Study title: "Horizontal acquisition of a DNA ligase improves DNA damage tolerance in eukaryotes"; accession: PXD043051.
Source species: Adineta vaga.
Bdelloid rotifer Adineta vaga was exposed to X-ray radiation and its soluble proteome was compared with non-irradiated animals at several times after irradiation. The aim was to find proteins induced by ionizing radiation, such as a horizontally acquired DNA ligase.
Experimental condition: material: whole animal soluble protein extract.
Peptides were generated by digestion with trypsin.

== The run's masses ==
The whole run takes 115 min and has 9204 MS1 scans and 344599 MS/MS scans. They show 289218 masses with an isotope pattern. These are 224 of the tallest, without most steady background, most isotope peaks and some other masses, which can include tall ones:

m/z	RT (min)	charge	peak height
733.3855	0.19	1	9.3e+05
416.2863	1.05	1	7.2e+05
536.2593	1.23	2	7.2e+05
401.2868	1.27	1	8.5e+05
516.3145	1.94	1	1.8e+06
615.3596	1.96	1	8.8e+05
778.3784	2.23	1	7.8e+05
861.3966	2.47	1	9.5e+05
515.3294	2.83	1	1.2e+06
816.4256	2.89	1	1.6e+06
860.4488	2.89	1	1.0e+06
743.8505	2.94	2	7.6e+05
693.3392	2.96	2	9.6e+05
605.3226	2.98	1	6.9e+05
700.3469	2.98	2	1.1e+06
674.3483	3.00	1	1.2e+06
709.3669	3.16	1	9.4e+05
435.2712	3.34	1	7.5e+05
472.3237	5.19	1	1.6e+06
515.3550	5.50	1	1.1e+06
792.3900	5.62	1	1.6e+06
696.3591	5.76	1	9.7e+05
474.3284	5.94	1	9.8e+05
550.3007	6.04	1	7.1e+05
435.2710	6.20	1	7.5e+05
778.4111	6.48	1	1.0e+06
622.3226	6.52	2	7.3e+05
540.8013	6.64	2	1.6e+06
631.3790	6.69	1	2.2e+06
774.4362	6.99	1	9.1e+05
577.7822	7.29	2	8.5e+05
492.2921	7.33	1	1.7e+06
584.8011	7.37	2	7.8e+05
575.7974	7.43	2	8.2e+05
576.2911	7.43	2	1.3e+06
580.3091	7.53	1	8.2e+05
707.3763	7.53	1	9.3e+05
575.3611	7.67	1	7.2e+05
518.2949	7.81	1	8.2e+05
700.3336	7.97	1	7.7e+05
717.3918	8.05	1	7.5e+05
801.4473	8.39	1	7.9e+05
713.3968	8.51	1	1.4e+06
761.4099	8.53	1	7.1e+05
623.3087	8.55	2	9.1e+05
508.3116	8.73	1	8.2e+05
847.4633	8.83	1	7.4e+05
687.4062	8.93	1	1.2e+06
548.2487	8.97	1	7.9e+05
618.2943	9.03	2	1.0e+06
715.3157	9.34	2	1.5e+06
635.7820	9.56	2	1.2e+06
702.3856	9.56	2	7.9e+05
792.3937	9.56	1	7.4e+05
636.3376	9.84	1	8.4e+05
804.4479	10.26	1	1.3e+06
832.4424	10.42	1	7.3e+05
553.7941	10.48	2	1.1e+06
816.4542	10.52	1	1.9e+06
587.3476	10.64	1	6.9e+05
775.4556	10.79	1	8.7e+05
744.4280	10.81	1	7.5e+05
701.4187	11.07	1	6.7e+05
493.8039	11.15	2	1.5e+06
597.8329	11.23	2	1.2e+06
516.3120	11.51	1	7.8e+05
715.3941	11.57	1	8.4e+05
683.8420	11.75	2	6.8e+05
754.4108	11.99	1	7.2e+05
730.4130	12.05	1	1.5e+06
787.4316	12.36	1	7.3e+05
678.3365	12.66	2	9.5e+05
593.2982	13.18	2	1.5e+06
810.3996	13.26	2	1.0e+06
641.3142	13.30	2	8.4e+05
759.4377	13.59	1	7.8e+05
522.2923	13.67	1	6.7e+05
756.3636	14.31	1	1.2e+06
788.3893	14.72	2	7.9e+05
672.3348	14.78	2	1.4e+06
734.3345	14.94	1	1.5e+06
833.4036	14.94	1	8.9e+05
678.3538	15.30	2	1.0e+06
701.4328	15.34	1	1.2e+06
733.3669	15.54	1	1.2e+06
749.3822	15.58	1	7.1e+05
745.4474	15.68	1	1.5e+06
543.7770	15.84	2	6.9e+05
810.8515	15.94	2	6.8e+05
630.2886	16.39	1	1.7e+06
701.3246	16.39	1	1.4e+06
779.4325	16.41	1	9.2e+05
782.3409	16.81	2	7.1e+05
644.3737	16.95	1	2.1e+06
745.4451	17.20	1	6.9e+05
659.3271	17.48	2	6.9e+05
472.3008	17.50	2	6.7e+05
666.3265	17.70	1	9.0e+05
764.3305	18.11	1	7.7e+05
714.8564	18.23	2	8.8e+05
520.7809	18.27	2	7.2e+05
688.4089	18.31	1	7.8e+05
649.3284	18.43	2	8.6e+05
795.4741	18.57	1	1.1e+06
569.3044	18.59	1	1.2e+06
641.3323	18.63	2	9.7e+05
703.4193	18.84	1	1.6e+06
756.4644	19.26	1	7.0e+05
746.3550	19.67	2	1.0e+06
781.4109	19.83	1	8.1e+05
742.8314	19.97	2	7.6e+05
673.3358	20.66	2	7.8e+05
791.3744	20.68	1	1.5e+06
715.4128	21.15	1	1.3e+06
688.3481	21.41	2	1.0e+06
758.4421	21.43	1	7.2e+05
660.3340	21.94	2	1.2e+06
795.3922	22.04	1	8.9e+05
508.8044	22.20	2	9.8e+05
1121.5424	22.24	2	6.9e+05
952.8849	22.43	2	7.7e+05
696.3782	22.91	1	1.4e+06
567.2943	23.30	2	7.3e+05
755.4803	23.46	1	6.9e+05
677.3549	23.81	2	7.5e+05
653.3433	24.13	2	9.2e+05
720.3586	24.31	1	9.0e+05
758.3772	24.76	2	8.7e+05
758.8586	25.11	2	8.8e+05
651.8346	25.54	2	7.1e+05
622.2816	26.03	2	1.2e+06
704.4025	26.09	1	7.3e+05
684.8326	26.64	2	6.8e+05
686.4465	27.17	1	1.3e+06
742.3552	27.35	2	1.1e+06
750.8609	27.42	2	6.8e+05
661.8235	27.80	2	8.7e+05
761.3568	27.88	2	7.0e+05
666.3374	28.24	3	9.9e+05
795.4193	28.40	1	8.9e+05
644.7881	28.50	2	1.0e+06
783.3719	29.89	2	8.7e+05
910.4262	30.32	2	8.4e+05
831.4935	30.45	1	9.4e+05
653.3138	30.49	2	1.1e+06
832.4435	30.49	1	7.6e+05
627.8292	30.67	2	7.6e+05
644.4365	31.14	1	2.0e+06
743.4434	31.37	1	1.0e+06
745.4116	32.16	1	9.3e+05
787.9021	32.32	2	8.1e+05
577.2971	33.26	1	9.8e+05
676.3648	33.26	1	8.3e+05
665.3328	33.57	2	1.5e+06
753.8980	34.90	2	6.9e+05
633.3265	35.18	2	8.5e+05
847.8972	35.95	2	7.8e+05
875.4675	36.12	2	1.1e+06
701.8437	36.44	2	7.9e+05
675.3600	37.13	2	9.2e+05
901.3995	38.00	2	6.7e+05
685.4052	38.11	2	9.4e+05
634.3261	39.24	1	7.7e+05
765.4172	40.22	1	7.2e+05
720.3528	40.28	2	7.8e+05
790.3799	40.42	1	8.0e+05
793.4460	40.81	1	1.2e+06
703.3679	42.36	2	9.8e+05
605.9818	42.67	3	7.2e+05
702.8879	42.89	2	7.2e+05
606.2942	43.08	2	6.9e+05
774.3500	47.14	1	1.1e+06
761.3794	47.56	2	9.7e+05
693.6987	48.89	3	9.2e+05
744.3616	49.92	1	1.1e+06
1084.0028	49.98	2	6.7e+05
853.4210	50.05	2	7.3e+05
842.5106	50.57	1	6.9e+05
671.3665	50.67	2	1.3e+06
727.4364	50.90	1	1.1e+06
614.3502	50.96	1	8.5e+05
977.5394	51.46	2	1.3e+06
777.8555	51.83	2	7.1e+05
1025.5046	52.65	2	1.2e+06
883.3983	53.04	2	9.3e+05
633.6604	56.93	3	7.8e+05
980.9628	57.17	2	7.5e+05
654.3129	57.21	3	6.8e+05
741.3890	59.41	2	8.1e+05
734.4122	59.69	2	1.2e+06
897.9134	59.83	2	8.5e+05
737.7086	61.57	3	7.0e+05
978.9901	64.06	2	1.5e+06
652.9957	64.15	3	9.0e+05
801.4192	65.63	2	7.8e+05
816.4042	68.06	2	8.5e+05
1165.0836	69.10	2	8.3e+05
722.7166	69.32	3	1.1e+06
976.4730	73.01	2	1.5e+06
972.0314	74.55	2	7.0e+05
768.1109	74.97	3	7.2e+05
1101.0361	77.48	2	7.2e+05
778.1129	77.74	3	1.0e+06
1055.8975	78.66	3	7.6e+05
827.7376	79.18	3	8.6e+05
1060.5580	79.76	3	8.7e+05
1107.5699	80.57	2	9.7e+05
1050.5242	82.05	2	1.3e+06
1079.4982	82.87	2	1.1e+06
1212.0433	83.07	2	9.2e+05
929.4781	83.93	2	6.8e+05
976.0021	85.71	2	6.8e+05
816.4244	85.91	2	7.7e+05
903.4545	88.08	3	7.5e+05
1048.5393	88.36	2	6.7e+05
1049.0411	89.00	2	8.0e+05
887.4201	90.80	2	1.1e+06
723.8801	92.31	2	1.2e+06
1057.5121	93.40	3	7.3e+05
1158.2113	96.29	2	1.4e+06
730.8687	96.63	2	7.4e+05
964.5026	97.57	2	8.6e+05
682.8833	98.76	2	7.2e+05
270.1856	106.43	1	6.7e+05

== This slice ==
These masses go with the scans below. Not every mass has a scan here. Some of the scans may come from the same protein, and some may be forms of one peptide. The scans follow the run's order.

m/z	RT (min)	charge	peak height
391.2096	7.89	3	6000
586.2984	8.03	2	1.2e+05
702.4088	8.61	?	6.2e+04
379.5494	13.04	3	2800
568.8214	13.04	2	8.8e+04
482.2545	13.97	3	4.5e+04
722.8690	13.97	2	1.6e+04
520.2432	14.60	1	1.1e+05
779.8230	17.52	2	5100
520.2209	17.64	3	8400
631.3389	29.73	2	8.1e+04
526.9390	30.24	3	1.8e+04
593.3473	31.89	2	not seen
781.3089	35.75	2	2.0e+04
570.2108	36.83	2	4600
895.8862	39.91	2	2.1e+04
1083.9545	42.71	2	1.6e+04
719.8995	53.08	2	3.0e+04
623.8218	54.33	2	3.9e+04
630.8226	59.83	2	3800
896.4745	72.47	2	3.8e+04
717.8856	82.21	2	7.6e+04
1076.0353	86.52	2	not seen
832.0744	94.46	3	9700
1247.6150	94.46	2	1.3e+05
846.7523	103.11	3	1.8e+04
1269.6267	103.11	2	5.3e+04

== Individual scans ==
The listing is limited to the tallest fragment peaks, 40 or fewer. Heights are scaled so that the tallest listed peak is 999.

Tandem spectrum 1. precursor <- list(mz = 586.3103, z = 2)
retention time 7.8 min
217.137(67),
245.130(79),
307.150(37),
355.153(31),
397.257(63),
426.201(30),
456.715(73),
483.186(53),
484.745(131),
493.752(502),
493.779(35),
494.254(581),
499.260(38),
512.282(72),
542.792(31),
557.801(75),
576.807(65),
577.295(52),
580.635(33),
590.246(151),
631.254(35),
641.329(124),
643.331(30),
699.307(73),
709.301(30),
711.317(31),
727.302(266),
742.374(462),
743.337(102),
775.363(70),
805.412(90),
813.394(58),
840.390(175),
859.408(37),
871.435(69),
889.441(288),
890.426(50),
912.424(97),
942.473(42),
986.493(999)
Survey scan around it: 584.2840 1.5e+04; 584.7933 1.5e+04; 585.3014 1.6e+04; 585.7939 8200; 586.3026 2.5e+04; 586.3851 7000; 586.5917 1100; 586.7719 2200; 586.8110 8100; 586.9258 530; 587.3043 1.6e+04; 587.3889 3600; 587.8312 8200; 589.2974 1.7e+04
What each peak is: {"245.130": "int. PF", "397.257": "y3", "456.715": "b8++", "483.186": "int. TEDH", "484.745": "y8-H2O++", "493.752": "y8++", "494.254": "y8++ iso1", "512.282": "y4", "557.801": "y9++", "590.246": "int. PFTED", "641.329": "y5", "727.302": "int. PFTEDH", "742.374": "y6", "775.363": "b7", "871.435": "y7-H2O", "889.441": "y7", "912.424": "b8", "986.493": "y8"}
Sequence: GKPFTEDHIK [secure]

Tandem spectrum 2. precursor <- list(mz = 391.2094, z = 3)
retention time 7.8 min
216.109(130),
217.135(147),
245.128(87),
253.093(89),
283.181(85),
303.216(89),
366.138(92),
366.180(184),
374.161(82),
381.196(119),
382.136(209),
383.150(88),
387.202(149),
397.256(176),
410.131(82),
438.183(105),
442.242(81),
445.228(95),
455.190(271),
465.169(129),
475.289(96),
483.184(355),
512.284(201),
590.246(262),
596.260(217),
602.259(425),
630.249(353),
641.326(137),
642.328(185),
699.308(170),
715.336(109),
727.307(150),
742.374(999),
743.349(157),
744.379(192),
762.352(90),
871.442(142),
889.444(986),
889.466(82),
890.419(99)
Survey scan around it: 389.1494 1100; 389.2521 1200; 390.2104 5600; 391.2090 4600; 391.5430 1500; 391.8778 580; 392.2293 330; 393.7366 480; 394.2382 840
The same neutral mass as scan 1, in a different charge state and at about the same time. Shared peaks include scan 1's y3, y4, y5, y6 and y7.
What each peak is: {"283.181": "b3", "366.180": "int. DHI", "382.136": "int. EDH", "397.256": "y3", "445.228": "y7++", "483.184": "int. TEDH", "512.284": "y4", "590.246": "int. PFTED", "641.326": "y5", "642.328": "b6-H2O", "727.307": "int. PFTEDH", "742.374": "y6", "889.444": "y7"}
Sequence: GKPFTEDHIK [secure]

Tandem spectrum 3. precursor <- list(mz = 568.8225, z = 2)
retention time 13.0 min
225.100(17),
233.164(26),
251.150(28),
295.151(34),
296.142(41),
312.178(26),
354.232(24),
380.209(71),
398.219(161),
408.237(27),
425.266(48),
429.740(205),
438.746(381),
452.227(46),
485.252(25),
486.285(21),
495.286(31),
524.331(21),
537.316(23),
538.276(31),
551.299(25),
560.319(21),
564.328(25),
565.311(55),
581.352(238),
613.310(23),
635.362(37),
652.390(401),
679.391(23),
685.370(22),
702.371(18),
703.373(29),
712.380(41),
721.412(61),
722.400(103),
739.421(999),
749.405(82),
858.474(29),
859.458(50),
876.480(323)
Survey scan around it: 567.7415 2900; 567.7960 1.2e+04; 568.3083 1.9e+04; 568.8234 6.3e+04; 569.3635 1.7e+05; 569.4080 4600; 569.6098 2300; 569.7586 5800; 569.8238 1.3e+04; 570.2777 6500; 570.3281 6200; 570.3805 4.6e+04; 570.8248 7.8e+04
What each peak is: {"225.100": "int. HS", "233.164": "a2", "251.150": "int. IH", "295.151": "y2-NH3", "312.178": "y2", "380.209": "b3-H2O", "398.219": "b3", "408.237": "y3-NH3", "425.266": "y3", "429.740": "y8-H2O++", "438.746": "y8++", "485.252": "b4", "486.285": "y9-H2O++", "495.286": "y9++", "524.331": "y4", "538.276": "b5-H2O", "564.328": "y5-NH3", "581.352": "y5", "613.310": "b6", "635.362": "y6-NH3", "652.390": "y6", "712.380": "b7", "721.412": "y7-H2O", "722.400": "y7-NH3", "739.421": "y7", "858.474": "y8-H2O", "859.458": "y8-NH3", "876.480": "y8"}
Sequence: FIHSAGVIHR [probable]

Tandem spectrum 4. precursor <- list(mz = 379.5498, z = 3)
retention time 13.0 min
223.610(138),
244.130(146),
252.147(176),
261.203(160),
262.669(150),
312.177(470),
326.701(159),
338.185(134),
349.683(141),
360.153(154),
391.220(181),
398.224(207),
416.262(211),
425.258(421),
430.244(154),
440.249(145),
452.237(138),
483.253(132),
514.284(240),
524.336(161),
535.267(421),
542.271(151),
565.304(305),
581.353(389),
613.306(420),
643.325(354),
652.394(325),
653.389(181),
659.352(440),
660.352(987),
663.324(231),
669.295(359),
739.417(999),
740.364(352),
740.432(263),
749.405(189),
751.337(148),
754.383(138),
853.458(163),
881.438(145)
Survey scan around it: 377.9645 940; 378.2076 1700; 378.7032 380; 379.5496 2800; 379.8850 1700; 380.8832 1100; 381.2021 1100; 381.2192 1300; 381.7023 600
Same neutral mass as scan 3, in a different charge state and at about the same time. Recurring here: scan 3's b3, b6, y2, y3, y4, y5, y6 and y7.
What each peak is: {"262.669": "y4++", "312.177": "y2", "326.701": "y6++", "338.185": "int. IHS", "398.224": "b3", "425.258": "y3", "524.336": "y4", "581.353": "y5", "613.306": "b6", "652.394": "y6", "739.417": "y7"}
Sequence: FIHSAGVIHR [probable]

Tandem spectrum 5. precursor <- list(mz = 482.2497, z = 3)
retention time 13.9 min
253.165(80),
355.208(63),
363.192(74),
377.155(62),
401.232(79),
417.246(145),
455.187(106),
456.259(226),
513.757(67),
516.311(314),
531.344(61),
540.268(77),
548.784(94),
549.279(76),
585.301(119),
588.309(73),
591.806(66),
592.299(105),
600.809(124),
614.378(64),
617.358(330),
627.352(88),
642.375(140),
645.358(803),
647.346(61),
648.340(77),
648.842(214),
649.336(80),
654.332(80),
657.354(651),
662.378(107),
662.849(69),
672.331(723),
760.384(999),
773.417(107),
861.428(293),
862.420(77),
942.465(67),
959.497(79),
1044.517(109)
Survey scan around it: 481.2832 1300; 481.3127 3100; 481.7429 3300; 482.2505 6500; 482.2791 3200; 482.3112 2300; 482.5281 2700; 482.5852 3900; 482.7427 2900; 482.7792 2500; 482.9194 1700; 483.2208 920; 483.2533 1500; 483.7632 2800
What each peak is: {"355.208": "y3", "401.232": "b3", "455.187": "int. SETH", "456.259": "y4", "513.757": "y9-H2O++", "585.301": "y5", "591.806": "y10-H2O++", "592.299": "y10-NH3++", "600.809": "y10++", "617.358": "a5", "627.352": "b5-H2O", "645.358": "b5", "648.340": "y11-H2O++", "648.842": "y11-NH3++", "654.332": "y6-H2O", "657.354": "y11++", "672.331": "y6", "773.417": "b6", "1044.517": "y9"}
Sequence: MLRPFQSETHAK [secure]

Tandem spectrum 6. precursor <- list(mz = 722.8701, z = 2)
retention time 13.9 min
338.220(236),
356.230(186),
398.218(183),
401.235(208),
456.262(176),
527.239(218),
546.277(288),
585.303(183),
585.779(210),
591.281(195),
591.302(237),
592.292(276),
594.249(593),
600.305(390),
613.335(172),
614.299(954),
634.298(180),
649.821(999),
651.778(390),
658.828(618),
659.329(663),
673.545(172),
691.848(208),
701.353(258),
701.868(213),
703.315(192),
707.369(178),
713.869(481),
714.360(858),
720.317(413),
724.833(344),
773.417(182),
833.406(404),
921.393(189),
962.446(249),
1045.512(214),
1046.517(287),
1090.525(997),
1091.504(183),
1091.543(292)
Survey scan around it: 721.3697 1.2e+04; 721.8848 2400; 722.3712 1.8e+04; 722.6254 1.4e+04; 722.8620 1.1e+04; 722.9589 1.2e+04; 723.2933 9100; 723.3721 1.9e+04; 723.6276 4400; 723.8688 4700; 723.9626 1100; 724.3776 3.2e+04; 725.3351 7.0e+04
The same neutral mass as scan 5, at another charge and at about the same time. Recurring here: that scan's b3, b6, y4 and y5.
What each peak is: {"401.235": "b3", "456.262": "y4", "585.303": "y5", "592.292": "y10-NH3++", "614.299": "b10++", "649.821": "b11++", "713.869": "parent-H2O++", "714.360": "parent-NH3++", "773.417": "b6", "1090.525": "b9"}
Sequence: MLRPFQSETHAK [secure]
Likely co-fragmented peptide: KVQQELEESAER (2+), giving b3 356.230, b5 613.335, y6 720.317, y7 833.406, y8 962.446

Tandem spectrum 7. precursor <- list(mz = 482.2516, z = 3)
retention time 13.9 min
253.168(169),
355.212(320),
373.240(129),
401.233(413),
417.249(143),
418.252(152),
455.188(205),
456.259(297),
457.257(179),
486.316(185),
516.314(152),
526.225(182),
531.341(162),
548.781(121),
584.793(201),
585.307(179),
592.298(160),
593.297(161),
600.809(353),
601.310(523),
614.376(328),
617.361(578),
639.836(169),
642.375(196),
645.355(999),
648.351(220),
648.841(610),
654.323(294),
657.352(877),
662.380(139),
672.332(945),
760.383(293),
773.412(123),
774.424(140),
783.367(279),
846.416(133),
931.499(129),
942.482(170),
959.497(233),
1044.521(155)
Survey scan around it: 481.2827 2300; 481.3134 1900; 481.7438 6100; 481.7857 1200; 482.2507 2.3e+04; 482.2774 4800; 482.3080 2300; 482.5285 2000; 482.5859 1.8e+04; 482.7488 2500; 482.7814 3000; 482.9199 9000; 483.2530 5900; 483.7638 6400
The same precursor as scan 5 and at about the same time. Shared peaks include scan 5's b6, y3, y4, y5, y6, y9, y10++ and y11++.
What each peak is: {"355.212": "y3", "373.240": "a3", "401.233": "b3", "455.188": "int. SETH", "456.259": "y4", "585.307": "y5", "592.298": "y10-NH3++", "600.809": "y10++", "601.310": "y10++ iso1", "617.361": "a5", "645.355": "b5", "648.351": "y11-H2O++", "648.841": "y11-NH3++", "654.323": "y6-H2O", "657.352": "y11++", "672.332": "y6", "773.412": "b6", "783.367": "y7-NH3", "1044.521": "y9"}
Sequence: MLRPFQSETHAK [secure]

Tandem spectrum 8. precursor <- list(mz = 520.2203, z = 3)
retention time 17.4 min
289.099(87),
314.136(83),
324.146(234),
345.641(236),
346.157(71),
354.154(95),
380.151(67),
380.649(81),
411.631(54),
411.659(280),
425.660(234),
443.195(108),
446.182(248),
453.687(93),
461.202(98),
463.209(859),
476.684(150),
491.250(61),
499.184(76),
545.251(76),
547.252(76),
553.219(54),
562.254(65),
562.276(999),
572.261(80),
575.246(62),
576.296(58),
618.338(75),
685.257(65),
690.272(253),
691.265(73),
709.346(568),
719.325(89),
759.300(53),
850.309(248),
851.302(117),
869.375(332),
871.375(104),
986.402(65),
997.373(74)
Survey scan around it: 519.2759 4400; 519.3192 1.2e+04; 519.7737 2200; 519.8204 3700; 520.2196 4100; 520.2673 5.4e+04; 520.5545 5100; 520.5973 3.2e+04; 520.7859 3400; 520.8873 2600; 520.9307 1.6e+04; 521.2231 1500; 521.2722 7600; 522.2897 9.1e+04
What each peak is: {"289.099": "int. C[Carbamidomethyl]Q", "324.146": "b2", "345.641": "b5++", "425.660": "b6++", "443.195": "b3-H2O", "446.182": "y3-NH3", "461.202": "b3", "463.209": "y3", "499.184": "b7++", "545.251": "y4-NH3", "547.252": "a4", "553.219": "int. WHND", "562.276": "y4", "575.246": "b4", "690.272": "b5", "709.346": "y5", "850.309": "b6", "869.375": "y6", "997.373": "b7"}
Sequence: HWHNDC[Carbamidomethyl]FVC[Carbamidomethyl]QR [secure]

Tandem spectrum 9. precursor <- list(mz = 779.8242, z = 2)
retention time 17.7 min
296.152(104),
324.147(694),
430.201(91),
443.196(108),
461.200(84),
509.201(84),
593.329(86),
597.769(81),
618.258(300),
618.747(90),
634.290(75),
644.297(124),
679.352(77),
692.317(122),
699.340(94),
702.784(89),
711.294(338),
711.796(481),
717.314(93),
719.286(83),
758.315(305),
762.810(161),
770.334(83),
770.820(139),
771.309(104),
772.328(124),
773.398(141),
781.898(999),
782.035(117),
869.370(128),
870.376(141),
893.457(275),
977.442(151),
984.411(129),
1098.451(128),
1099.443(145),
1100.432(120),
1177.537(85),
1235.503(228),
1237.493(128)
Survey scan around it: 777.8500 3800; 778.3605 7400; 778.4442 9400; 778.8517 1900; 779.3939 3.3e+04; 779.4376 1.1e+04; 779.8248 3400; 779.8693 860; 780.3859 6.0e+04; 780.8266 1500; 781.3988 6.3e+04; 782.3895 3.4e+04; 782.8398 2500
Same neutral mass as scan 8, in a different charge state and at about the same time. Recurring here: that scan's b2, b3 and y6.
What each peak is: {"296.152": "a2", "324.147": "b2", "443.196": "b3-H2O", "461.200": "b3", "618.258": "y9++", "692.317": "y5-NH3", "702.784": "y10-NH3++", "711.294": "y10++", "711.796": "y10++ iso1", "770.820": "parent-H2O++", "771.309": "parent-NH3++", "869.370": "y6", "870.376": "y6 iso1", "984.411": "y7", "1098.451": "y8", "1235.503": "y9"}
Sequence: HWHNDC[Carbamidomethyl]FVC[Carbamidomethyl]QR [secure]

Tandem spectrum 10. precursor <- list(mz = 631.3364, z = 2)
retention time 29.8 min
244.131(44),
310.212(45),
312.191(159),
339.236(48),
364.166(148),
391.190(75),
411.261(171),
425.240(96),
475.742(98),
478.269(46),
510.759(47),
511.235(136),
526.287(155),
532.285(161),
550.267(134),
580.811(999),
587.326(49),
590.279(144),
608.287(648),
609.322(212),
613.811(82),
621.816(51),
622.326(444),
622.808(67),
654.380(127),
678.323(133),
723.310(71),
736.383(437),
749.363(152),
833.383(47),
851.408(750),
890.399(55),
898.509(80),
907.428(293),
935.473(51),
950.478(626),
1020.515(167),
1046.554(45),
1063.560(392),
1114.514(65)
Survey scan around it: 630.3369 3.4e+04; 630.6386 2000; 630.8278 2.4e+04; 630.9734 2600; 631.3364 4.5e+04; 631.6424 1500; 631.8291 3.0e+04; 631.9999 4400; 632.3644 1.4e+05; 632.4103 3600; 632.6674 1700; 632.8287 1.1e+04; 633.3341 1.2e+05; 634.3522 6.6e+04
What each peak is: {"244.131": "int. DK", "310.212": "int. PLV", "312.191": "b3", "364.166": "y3", "411.261": "b4", "425.240": "int. PLVD", "475.742": "y8++", "478.269": "b9++", "511.235": "y4", "526.287": "b5", "532.285": "y9++", "580.811": "y10++", "608.287": "y5", "622.326": "parent-H2O++", "654.380": "b6", "736.383": "y6", "851.408": "y7", "898.509": "b8", "950.478": "y8", "1063.560": "y9"}
Sequence: TPLVDKPFGC[Carbamidomethyl]K [secure]
Likely co-fragmented peptide: EILGTAQSVGC[Carbamidomethyl]K (2+), giving y5 550.267, y6 678.323, y7 749.363, y9 907.428, y10 1020.515

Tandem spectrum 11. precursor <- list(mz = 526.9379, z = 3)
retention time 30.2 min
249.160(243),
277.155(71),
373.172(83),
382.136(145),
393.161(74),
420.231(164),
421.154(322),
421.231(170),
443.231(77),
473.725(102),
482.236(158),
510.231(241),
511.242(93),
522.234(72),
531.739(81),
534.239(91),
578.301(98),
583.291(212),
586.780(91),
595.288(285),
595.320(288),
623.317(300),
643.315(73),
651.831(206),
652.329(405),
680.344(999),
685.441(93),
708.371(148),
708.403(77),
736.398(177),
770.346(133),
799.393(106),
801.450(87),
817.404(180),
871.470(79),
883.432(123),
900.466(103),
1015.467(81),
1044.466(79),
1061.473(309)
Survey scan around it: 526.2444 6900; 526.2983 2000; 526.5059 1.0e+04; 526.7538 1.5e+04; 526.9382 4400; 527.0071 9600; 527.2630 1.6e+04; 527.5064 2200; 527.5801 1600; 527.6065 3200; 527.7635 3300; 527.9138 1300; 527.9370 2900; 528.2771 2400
What each peak is: {"249.160": "a2", "277.155": "b2", "373.172": "int. KDE", "382.136": "int. DEH", "420.231": "y3", "421.154": "int. PYC[Carbamidomethyl]", "473.725": "y7++", "510.231": "int. KDEH", "522.234": "y8-H2O++", "534.239": "int. PYC[Carbamidomethyl]I", "583.291": "y4", "586.780": "y9-NH3++", "595.288": "y9++", "643.315": "y10-NH3++", "651.831": "y10++", "680.344": "y5", "708.371": "y11++", "817.404": "y6", "1061.473": "y8"}
Sequence: YILKDEHPYC[Carbamidomethyl]IK [secure]

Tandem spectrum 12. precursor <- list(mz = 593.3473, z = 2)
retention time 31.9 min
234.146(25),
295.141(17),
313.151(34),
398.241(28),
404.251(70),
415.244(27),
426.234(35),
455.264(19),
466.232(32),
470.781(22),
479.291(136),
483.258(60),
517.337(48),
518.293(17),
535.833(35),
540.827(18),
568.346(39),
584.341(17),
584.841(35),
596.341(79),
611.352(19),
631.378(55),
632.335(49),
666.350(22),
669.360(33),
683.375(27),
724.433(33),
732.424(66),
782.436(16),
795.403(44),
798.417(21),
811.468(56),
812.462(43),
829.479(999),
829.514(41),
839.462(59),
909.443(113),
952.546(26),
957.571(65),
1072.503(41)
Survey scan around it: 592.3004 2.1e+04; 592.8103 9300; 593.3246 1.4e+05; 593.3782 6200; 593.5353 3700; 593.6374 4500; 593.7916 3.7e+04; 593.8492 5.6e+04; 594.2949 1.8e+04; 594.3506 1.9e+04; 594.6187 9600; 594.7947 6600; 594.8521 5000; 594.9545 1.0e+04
What each peak is: {"234.146": "y2", "295.141": "int. PTN-H2O", "313.151": "int. PTN", "398.241": "int. NIGI", "404.251": "y4", "415.244": "y8++", "426.234": "int. PTNI", "470.781": "y9-NH3++", "479.291": "y9++", "483.258": "int. PTNIG", "517.337": "y5", "535.833": "y10++", "584.341": "parent-H2O++", "584.841": "parent-NH3++", "596.341": "int. PTNIGI", "631.378": "y6", "669.360": "b6", "732.424": "y7", "782.436": "b7", "811.468": "y8-H2O", "812.462": "y8-NH3", "829.479": "y8", "839.462": "b8", "952.546": "b9", "957.571": "y9"}
Sequence: DLKPTNIGISK [secure]

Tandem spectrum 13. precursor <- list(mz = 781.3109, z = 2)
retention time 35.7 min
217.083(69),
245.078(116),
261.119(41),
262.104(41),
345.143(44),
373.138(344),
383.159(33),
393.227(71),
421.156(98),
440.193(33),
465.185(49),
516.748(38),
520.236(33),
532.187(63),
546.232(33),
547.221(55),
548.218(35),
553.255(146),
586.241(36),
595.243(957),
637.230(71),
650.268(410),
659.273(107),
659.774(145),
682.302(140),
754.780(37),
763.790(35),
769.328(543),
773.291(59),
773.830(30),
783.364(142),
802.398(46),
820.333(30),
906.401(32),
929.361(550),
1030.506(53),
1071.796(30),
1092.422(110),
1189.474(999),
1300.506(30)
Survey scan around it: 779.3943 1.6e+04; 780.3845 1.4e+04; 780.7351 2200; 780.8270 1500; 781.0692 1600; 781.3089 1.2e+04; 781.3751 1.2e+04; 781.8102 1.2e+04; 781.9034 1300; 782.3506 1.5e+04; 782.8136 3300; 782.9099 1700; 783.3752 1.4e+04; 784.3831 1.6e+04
What each peak is: {"217.083": "a2", "245.078": "b2", "345.143": "a3", "373.138": "b3", "393.227": "y3", "421.156": "int. PYC[Carbamidomethyl]", "465.185": "y7++", "553.255": "y4", "586.241": "y9-H2O++", "595.243": "y9++", "637.230": "int. PYC[Carbamidomethyl]SE", "650.268": "y10-H2O++", "659.273": "y10++", "659.774": "y10++ iso1", "682.302": "y5", "769.328": "y6", "929.361": "y7", "1092.422": "y8", "1189.474": "y9", "1300.506": "y10-NH3"}
Sequence: DEQPYC[Carbamidomethyl]SEC[Carbamidomethyl]FAR [secure]

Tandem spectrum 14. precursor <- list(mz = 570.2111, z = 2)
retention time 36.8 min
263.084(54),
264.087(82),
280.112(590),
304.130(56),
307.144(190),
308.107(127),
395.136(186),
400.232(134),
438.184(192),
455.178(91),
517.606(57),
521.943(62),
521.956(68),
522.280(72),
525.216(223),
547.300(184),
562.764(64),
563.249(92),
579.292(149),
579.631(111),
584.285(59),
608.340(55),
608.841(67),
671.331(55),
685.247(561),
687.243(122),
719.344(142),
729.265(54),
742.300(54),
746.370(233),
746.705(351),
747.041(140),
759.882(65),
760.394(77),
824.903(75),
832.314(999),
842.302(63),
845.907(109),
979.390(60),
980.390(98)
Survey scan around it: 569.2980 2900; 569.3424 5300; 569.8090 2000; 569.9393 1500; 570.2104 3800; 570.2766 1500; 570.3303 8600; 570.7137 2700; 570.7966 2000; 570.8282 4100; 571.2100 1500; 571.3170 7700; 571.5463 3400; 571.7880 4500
What each peak is: {"280.112": "a2", "307.144": "y2", "308.107": "b2", "395.136": "int. FC[Carbamidomethyl]S", "438.184": "y3", "455.178": "b3", "525.216": "y4", "685.247": "y5", "832.314": "y6", "979.390": "y7"}
Sequence: C[Carbamidomethyl]FFC[Carbamidomethyl]SMC[Carbamidomethyl]K [secure]

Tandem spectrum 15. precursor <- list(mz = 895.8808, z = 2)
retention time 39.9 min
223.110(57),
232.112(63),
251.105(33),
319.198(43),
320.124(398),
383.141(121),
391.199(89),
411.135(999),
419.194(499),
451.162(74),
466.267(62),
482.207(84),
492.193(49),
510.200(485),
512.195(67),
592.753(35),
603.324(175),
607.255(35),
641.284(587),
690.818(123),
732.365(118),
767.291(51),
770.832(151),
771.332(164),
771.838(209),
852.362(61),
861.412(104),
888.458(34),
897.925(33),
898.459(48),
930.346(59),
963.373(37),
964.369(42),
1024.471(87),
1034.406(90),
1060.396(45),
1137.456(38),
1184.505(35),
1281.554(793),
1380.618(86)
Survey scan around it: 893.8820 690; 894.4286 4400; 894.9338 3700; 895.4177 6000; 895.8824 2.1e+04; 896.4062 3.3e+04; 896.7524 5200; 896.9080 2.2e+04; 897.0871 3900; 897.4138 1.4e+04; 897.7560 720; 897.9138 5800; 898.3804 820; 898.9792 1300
What each peak is: {"223.110": "a2", "251.105": "b2", "319.198": "y3", "383.141": "a3", "411.135": "b3", "466.267": "y4", "482.207": "a4", "492.193": "b4-H2O", "510.200": "b4", "592.753": "y9++", "603.324": "y5", "607.255": "b5", "641.284": "y10++", "690.818": "y11++", "732.365": "y6", "767.291": "b6", "770.832": "y12++", "771.332": "y12++ iso1", "771.838": "y12++ iso2", "852.362": "y13++", "861.412": "y7", "930.346": "b7", "1024.471": "y8", "1184.505": "y9", "1281.554": "y10", "1380.618": "y11"}
Sequence: SYC[Carbamidomethyl]VPC[Carbamidomethyl]YEEHFATK [secure]

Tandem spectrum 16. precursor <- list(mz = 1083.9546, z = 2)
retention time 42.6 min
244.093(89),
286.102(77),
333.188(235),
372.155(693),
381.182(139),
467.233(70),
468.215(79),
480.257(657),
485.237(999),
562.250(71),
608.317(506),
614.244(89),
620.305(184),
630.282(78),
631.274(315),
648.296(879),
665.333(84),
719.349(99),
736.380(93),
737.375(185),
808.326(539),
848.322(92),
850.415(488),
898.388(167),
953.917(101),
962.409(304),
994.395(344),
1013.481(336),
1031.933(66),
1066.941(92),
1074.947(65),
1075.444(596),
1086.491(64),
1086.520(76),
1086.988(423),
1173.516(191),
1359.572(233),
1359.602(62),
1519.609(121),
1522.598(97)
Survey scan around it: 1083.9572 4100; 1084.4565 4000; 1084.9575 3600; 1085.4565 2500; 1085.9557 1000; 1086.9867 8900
What each peak is: {"244.093": "b2", "333.188": "y3", "372.155": "b3", "467.233": "b4-H2O", "468.215": "b4-NH3", "480.257": "y4", "485.237": "b4", "608.317": "y5", "620.305": "a5", "630.282": "b5-H2O", "631.274": "b5-NH3", "648.296": "b5", "719.349": "y6-NH3", "736.380": "y6", "808.326": "b6", "848.322": "b7-NH3", "850.415": "y7", "898.388": "y14++", "962.409": "y15++", "994.395": "b8", "1013.481": "y8", "1074.947": "parent-H2O++", "1075.444": "parent-NH3++", "1173.516": "y9", "1359.572": "y11", "1519.609": "y12"}
Sequence: NEQLYC[Carbamidomethyl]GEC[Carbamidomethyl]YNQQFASR [secure]

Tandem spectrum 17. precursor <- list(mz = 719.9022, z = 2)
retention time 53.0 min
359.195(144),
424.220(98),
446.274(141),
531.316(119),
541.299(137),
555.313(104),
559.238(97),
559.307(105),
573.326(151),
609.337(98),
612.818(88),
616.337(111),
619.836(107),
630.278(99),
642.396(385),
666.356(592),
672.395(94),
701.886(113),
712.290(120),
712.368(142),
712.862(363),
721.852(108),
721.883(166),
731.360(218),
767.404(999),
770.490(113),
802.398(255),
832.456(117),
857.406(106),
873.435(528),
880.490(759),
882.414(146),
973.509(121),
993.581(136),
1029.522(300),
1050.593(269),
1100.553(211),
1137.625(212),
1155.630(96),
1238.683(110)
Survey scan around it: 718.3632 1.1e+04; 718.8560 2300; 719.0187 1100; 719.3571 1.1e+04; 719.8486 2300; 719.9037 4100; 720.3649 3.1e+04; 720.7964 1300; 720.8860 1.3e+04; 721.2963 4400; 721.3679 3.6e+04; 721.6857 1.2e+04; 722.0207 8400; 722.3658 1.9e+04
What each peak is: {"359.195": "int. TSGL", "446.274": "y4", "531.316": "a6", "541.299": "b6-H2O", "559.307": "b6", "609.337": "y5", "619.836": "y12++", "666.356": "y6", "672.395": "b7", "767.404": "y7", "880.490": "y8", "993.581": "y9", "1050.593": "y10", "1137.625": "y11", "1238.683": "y12"}
Sequence: VTTSGLLTGYVATR [secure]

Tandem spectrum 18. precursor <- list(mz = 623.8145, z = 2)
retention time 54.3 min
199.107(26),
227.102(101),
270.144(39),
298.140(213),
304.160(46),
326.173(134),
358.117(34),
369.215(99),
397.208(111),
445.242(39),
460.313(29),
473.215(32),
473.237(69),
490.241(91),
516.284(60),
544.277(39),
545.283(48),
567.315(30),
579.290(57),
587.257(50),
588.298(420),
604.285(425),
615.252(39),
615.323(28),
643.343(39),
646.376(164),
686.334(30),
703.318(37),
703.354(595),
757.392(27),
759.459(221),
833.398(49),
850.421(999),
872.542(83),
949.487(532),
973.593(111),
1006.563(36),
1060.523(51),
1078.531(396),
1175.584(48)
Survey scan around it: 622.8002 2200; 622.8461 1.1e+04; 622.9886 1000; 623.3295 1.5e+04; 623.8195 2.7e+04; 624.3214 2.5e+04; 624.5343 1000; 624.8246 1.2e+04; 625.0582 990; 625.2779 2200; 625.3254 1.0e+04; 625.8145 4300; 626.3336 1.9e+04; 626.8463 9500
What each peak is: {"199.107": "int. PE-CO", "227.102": "int. PE", "270.144": "a3", "298.140": "b3", "304.160": "y2", "326.173": "int. PEV", "369.215": "a4", "397.208": "b4", "473.215": "y3-NH3", "473.237": "int. PEVF", "490.241": "y3", "516.284": "a5", "544.277": "b5", "579.290": "y9-H2O++", "587.257": "y4-NH3", "588.298": "y9++", "604.285": "y4", "643.343": "b6", "703.354": "y5", "757.392": "b7", "833.398": "y6-NH3", "850.421": "y6", "949.487": "y7", "1060.523": "y8-H2O", "1078.531": "y8", "1175.584": "y9"}
Sequence: APEVFVNWER [secure]

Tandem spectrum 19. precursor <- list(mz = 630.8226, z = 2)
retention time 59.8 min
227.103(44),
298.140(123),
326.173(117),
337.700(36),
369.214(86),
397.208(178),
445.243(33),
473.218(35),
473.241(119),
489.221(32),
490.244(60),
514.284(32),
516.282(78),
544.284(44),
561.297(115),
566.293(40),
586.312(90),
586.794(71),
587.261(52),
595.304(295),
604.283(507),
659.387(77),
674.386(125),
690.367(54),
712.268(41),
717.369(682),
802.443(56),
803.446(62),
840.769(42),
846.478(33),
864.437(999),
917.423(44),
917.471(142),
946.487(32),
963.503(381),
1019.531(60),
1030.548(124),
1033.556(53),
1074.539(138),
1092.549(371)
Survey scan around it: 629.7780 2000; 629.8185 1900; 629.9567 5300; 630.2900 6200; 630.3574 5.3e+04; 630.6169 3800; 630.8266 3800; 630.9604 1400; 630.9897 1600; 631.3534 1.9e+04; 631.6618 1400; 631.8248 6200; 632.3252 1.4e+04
What each peak is: {"227.103": "int. PE", "298.140": "b3", "326.173": "int. PEV", "369.214": "a4", "397.208": "b4", "473.218": "y3-NH3", "473.241": "int. PEVF", "490.244": "y3", "586.794": "y9-NH3++", "587.261": "y4-NH3", "595.304": "y9++", "604.283": "y4", "717.369": "y5", "864.437": "y6", "946.487": "y7-NH3", "963.503": "y7", "1074.539": "y8-H2O", "1092.549": "y8"}
Sequence: APEVFINWER [secure]

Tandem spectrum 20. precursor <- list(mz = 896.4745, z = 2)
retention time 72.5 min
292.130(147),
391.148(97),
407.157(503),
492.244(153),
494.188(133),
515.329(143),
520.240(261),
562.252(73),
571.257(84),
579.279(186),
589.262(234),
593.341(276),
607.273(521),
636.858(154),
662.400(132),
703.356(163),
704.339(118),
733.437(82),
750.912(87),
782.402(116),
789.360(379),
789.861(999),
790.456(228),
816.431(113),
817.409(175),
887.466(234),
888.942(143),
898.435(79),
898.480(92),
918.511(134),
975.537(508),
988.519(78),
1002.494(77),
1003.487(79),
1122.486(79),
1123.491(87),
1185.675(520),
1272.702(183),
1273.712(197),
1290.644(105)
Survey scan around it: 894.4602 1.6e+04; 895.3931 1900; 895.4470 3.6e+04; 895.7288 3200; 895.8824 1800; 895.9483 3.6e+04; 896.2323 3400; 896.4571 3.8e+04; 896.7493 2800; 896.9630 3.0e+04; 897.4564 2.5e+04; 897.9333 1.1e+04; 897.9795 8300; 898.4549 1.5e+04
What each peak is: {"292.130": "b2", "407.157": "b3", "492.244": "a4", "515.329": "y5", "520.240": "b4", "579.279": "a5", "589.262": "b5-H2O", "593.341": "y12++", "607.273": "b5", "636.858": "y13++", "662.400": "y6", "733.437": "y7", "750.912": "y15++", "790.456": "y8", "817.409": "b7", "887.466": "parent-H2O++", "918.511": "y9", "975.537": "y10", "1002.494": "b9", "1185.675": "y12", "1272.702": "y13", "1273.712": "y13 iso1"}
Sequence: YQDLSPIGQGAFGAVIR [secure]

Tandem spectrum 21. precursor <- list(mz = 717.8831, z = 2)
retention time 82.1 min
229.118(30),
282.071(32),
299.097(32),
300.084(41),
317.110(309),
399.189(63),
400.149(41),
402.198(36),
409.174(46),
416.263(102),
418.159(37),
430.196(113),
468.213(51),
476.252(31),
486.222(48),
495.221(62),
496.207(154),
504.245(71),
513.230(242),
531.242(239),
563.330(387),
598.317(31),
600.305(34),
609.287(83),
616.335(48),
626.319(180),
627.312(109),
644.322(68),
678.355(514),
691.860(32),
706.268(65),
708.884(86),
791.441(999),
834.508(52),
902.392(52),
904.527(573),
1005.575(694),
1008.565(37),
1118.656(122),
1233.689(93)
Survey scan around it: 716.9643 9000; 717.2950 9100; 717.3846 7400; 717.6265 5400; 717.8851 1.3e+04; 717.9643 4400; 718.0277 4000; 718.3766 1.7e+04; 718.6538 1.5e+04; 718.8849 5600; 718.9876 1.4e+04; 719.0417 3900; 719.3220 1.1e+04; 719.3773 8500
What each peak is: {"229.118": "int. DL", "299.097": "b3-H2O", "300.084": "b3-NH3", "317.110": "b3", "402.198": "a4", "416.263": "y4", "430.196": "b4", "513.230": "b5-H2O", "531.242": "b5", "563.330": "y5", "616.335": "a6", "626.319": "b6-H2O", "644.322": "b6", "678.355": "y6", "708.884": "parent-H2O++", "791.441": "y7", "904.527": "y8", "1005.575": "y9", "1118.656": "y10", "1233.689": "y11"}
Sequence: NSDLTILDFGLAR [secure]

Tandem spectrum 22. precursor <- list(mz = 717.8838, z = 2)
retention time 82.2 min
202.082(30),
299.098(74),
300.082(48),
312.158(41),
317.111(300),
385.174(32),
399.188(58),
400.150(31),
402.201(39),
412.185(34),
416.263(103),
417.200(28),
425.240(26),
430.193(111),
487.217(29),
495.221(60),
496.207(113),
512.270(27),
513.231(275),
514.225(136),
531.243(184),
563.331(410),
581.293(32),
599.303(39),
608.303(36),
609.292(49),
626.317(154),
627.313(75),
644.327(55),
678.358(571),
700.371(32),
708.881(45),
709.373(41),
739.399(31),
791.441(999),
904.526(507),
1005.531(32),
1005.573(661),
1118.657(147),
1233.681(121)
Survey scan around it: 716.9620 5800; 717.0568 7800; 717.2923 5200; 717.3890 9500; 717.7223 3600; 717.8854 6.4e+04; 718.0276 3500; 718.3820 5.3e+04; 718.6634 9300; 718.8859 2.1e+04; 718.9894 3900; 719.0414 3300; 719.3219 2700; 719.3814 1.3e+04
The same precursor as scan 21 and at about the same time. Shared peaks include that scan's y4, y5, y6, y7, y8, y9, y10 and y11.
What each peak is: {"202.082": "b2", "299.098": "b3-H2O", "300.082": "b3-NH3", "317.111": "b3", "402.201": "a4", "412.185": "b4-H2O", "416.263": "y4", "417.200": "int. SDLT", "430.193": "b4", "513.231": "b5-H2O", "531.243": "b5", "563.331": "y5", "626.317": "b6-H2O", "644.327": "b6", "678.358": "y6", "708.881": "parent-H2O++", "709.373": "parent-NH3++", "739.399": "b7-H2O", "791.441": "y7", "904.526": "y8", "1005.573": "y9", "1118.657": "y10", "1233.681": "y11"}
Sequence: NSDLTILDFGLAR [secure]

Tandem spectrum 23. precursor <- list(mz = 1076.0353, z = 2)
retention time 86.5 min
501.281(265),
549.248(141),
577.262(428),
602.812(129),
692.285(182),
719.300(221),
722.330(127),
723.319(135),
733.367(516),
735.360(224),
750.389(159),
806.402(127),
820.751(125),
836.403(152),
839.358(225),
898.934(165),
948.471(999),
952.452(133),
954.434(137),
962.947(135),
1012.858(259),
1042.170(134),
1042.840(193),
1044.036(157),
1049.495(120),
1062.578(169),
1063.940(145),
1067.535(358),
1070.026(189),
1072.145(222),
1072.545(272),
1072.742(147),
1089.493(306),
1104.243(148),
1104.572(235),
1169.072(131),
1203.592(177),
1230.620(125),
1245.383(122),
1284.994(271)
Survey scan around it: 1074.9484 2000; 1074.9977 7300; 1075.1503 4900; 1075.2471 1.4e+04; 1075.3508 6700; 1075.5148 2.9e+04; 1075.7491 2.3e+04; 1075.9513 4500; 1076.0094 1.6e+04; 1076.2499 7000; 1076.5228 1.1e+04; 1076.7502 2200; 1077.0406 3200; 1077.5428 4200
What each peak is: {"577.262": "y6", "692.285": "y7", "735.360": "b6", "836.403": "b7", "839.358": "y8", "952.452": "y9", "954.434": "y17-NH3++", "962.947": "y17++", "1062.578": "b9", "1067.535": "parent-NH3++", "1089.493": "y10"}
Sequence: LIEYTDTILHIFDSNGDGK [uncertain]

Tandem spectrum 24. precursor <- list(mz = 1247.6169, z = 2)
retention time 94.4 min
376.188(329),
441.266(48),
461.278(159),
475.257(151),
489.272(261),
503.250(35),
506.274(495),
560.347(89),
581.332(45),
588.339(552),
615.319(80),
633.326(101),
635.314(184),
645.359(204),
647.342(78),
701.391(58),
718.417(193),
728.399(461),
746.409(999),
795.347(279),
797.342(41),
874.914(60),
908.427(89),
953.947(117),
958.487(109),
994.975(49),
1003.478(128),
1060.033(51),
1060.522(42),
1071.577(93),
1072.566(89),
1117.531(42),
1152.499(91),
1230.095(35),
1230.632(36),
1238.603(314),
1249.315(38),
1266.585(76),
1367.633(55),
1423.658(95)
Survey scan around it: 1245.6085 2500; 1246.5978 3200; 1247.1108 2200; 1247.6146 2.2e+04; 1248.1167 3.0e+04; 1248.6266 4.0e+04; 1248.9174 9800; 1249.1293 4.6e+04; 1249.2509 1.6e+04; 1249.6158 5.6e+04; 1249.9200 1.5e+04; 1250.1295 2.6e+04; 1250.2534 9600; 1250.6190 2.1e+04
What each peak is: {"376.188": "b3", "461.278": "a4", "475.257": "int. FDIV", "489.272": "b4", "506.274": "y4", "560.347": "a5", "588.339": "b5", "635.314": "y5", "645.359": "b6", "718.417": "a7", "728.399": "b7-H2O", "746.409": "b7", "795.347": "y6", "874.914": "y15++", "953.947": "y17++", "958.487": "b9", "994.975": "y18-NH3++", "1003.478": "y18++", "1060.033": "y19++", "1071.577": "b10", "1117.531": "y20++", "1152.499": "y9", "1238.603": "parent-H2O++", "1423.658": "y12"}
Sequence: IFDIVGTPDLGTLD[Methyl]EVC[Carbamidomethyl]EPYAR [uncertain]; IFDIVGTPDLGTLDE[Methyl]VC[Carbamidomethyl]EPYAR [outside chance]

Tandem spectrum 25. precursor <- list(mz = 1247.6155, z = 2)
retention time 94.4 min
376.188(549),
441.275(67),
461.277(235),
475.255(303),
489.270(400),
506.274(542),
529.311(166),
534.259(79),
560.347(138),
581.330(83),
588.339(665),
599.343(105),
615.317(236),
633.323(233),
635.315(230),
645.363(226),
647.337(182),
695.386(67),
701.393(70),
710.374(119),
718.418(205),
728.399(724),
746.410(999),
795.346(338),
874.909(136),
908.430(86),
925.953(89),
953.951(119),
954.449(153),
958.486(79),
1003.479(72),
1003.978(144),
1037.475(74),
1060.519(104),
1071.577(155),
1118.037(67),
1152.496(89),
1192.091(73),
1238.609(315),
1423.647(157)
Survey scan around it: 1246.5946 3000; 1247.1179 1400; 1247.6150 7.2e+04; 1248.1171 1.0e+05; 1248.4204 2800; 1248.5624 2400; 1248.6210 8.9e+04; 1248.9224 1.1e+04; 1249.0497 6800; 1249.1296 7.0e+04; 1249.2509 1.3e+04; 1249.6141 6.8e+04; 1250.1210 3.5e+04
What each peak is: {"376.188": "b3", "461.277": "a4", "475.255": "int. FDIV", "489.270": "b4", "506.274": "y4", "560.347": "a5", "588.339": "b5", "635.315": "y5", "645.363": "b6", "718.418": "a7", "728.399": "b7-H2O", "746.410": "b7", "795.346": "y6", "874.909": "y15++", "953.951": "y17++", "954.449": "y17++ iso1", "958.486": "b9", "1003.479": "y18++", "1003.978": "y18++ iso1", "1037.475": "y8", "1071.577": "b10", "1152.496": "y9", "1238.609": "parent-H2O++", "1423.647": "y12"}
Sequence: IFDIVGTPDLGTLDE[Methyl]VC[Carbamidomethyl]EPYAR [uncertain]

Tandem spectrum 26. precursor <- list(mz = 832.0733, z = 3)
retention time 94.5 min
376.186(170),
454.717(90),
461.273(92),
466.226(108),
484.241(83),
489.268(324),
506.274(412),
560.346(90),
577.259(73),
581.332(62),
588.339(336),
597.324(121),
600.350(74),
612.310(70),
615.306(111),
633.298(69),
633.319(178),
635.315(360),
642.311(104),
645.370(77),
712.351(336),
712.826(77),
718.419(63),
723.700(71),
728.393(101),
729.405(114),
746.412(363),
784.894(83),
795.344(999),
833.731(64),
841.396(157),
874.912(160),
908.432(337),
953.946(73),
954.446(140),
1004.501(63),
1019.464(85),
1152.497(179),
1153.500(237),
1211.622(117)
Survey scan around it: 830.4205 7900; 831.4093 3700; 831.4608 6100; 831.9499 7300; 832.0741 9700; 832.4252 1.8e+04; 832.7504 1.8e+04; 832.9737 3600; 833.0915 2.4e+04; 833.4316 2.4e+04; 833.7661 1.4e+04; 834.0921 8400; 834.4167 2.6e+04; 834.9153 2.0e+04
What each peak is: {"376.186": "b3", "454.717": "y7++", "461.273": "a4", "484.241": "int. PDLGT", "489.268": "b4", "506.274": "y4", "560.346": "a5", "588.339": "b5", "597.324": "int. PDLGTL", "633.298": "y10++", "635.315": "y5", "645.370": "b6", "718.419": "a7", "728.393": "b7-H2O", "746.412": "b7", "874.912": "y15++", "908.432": "y7", "953.946": "y17++", "954.446": "y17++ iso1", "1019.464": "y8-H2O", "1152.497": "y9", "1153.500": "y9 iso1", "1211.622": "b12-H2O"}
Sequence: IFDIVGTPDLGTLDEVC[Propionamide]EPYAR [uncertain]

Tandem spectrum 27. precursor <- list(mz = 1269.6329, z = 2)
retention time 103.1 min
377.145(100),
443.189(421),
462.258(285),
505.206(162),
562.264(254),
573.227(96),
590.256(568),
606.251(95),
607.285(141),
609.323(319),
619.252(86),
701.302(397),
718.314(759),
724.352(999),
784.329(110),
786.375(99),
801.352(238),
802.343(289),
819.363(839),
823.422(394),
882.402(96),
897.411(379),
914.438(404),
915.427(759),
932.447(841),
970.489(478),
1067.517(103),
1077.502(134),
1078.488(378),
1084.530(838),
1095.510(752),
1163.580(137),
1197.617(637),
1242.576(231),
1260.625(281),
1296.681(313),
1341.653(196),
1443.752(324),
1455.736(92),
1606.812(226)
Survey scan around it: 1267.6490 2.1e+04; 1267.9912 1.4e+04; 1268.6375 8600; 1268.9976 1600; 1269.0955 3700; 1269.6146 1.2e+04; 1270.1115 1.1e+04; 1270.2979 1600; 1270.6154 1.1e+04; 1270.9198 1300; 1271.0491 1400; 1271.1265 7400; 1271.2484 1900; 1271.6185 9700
What each peak is: {"377.145": "int. NDF", "443.189": "b4", "462.258": "y4", "505.206": "int. NDFQ", "562.264": "a5", "573.227": "b5-NH3", "590.256": "b5", "609.323": "y5", "718.314": "b6", "724.352": "y6", "801.352": "b7-H2O", "802.343": "b7-NH3", "819.363": "b7", "823.422": "y7", "914.438": "b8-H2O", "915.427": "b8-NH3", "932.447": "b8", "970.489": "y8", "1067.517": "a9", "1077.502": "b9-H2O", "1078.488": "b9-NH3", "1084.530": "y9", "1095.510": "b9", "1197.617": "y10", "1242.576": "b10", "1260.625": "parent-H2O++", "1296.681": "y11", "1341.653": "b11", "1443.752": "y12", "1606.812": "y13"}
Sequence: NVNDFQTLYFVLNFVDFDLSK [secure]

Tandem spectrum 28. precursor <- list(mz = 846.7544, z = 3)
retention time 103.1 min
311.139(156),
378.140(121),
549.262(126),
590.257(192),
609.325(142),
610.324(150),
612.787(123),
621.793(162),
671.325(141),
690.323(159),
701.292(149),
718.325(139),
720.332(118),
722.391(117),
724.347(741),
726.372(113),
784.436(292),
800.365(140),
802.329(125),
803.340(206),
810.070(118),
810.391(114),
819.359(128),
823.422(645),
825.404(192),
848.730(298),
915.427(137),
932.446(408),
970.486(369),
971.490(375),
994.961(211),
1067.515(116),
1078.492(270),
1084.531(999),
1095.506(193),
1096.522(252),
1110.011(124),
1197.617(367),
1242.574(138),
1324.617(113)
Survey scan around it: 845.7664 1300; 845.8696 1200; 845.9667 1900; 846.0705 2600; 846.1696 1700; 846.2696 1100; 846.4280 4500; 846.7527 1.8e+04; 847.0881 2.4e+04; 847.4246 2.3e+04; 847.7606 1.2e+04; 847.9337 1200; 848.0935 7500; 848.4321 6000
The same neutral mass as scan 27, at another charge and at about the same time. The peaks in common include scan 27's b9, b10, y5, y6, y7, y8, y9 and y10.
What each peak is: {"311.139": "b3-NH3", "590.257": "b5", "609.325": "y5", "690.323": "a6", "701.292": "b6-NH3", "718.325": "b6", "722.391": "y12++", "724.347": "y6", "802.329": "b7-NH3", "819.359": "b7", "823.422": "y7", "915.427": "b8-NH3", "932.446": "b8", "970.486": "y8", "971.490": "y8 iso1", "1067.515": "y9-NH3", "1078.492": "b9-NH3", "1084.531": "y9", "1095.506": "b9", "1197.617": "y10", "1242.574": "b10", "1324.617": "b11-NH3"}
Sequence: NVNDFQTLYFVLNFVDFDLSK [secure]

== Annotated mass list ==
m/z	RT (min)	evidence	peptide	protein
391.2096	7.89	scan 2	GKPFTEDHIK	mitogen-activated protein kinase (A0A814XAR4)
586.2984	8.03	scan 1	GKPFTEDHIK	mitogen-activated protein kinase (A0A814XAR4)
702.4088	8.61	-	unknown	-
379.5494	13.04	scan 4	FIHSAGVIHR	mitogen-activated protein kinase (A0A814XAR4)
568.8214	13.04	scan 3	FIHSAGVIHR	mitogen-activated protein kinase (A0A814XAR4)
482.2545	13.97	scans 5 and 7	MLRPFQSETHAK	mitogen-activated protein kinase (A0A814XAR4)
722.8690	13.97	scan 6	MLRPFQSETHAK	mitogen-activated protein kinase (A0A814XAR4)
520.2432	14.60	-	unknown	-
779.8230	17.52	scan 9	HWHNDC[Carbamidomethyl]FVC[Carbamidomethyl]QR	LIM zinc-binding domain-containing protein (A0A814B2P1)
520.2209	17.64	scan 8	HWHNDC[Carbamidomethyl]FVC[Carbamidomethyl]QR	LIM zinc-binding domain-containing protein (A0A814B2P1)
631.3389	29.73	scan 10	TPLVDKPFGC[Carbamidomethyl]K	LIM zinc-binding domain-containing protein (A0A814B2P1)
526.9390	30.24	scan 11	YILKDEHPYC[Carbamidomethyl]IK	LIM zinc-binding domain-containing protein (A0A814B2P1)
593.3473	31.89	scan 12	DLKPTNIGISK	mitogen-activated protein kinase (A0A814XAR4)
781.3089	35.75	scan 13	DEQPYC[Carbamidomethyl]SEC[Carbamidomethyl]FAR	a variant or close relative of LIM zinc-binding domain-containing protein (A0A814B2P1)
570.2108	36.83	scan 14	C[Carbamidomethyl]FFC[Carbamidomethyl]SMC[Carbamidomethyl]K	LIM zinc-binding domain-containing protein (A0A814B2P1)
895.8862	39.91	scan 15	SYC[Carbamidomethyl]VPC[Carbamidomethyl]YEEHFATK	LIM zinc-binding domain-containing protein (A0A814B2P1)
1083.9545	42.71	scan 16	NEQLYC[Carbamidomethyl]GEC[Carbamidomethyl]YNQQFASR	a variant or close relative of LIM zinc-binding domain-containing protein (A0A814B2P1)
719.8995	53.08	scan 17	VTTSGLLTGYVATR	mitogen-activated protein kinase (A0A814XAR4)
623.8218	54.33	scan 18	APEVFVNWER	mitogen-activated protein kinase (A0A814XAR4)
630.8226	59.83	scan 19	APEVFINWER	a variant or close relative of mitogen-activated protein kinase (A0A814XAR4)
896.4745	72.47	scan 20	YQDLSPIGQGAFGAVIR	mitogen-activated protein kinase (A0A814XAR4)
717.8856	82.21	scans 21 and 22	NSDLTILDFGLAR	mitogen-activated protein kinase (A0A814XAR4)
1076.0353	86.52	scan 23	LIEYTDTILHIFDSNGDGK (only a guess)	-
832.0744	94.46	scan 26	IFDIVGTPDLGTLDEVC[Propionamide]EPYAR (only a guess)	a variant or close relative of mitogen-activated protein kinase (A0A814XAR4), if the peptide is right
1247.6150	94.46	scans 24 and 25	IFDIVGTPDLGTLDE[Methyl]VC[Carbamidomethyl]EPYAR (uncertain)	a variant or close relative of mitogen-activated protein kinase (A0A814XAR4), if the peptide is right
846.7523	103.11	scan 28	NVNDFQTLYFVLNFVDFDLSK	mitogen-activated protein kinase (A0A814XAR4)
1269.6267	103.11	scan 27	NVNDFQTLYFVLNFVDFDLSK	mitogen-activated protein kinase (A0A814XAR4)

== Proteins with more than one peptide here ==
- Scans 1, 2, 3, 4, 5, 6, 7, 12, 17, 18, 19, 20, 21, 22, 27 and 28: 10 peptides of mitogen-activated protein kinase (XAT740_LOCUS24263, A0A814XAR4, Adineta ricciae) or of its close relatives. Scans 24, 25 and 26 may belong here too.
- Scans 8, 9, 10, 11, 13, 14, 15 and 16: 7 peptides of LIM zinc-binding domain-containing protein (BJG266_LOCUS11630, A0A814B2P1, Adineta steineri) or of its close relatives.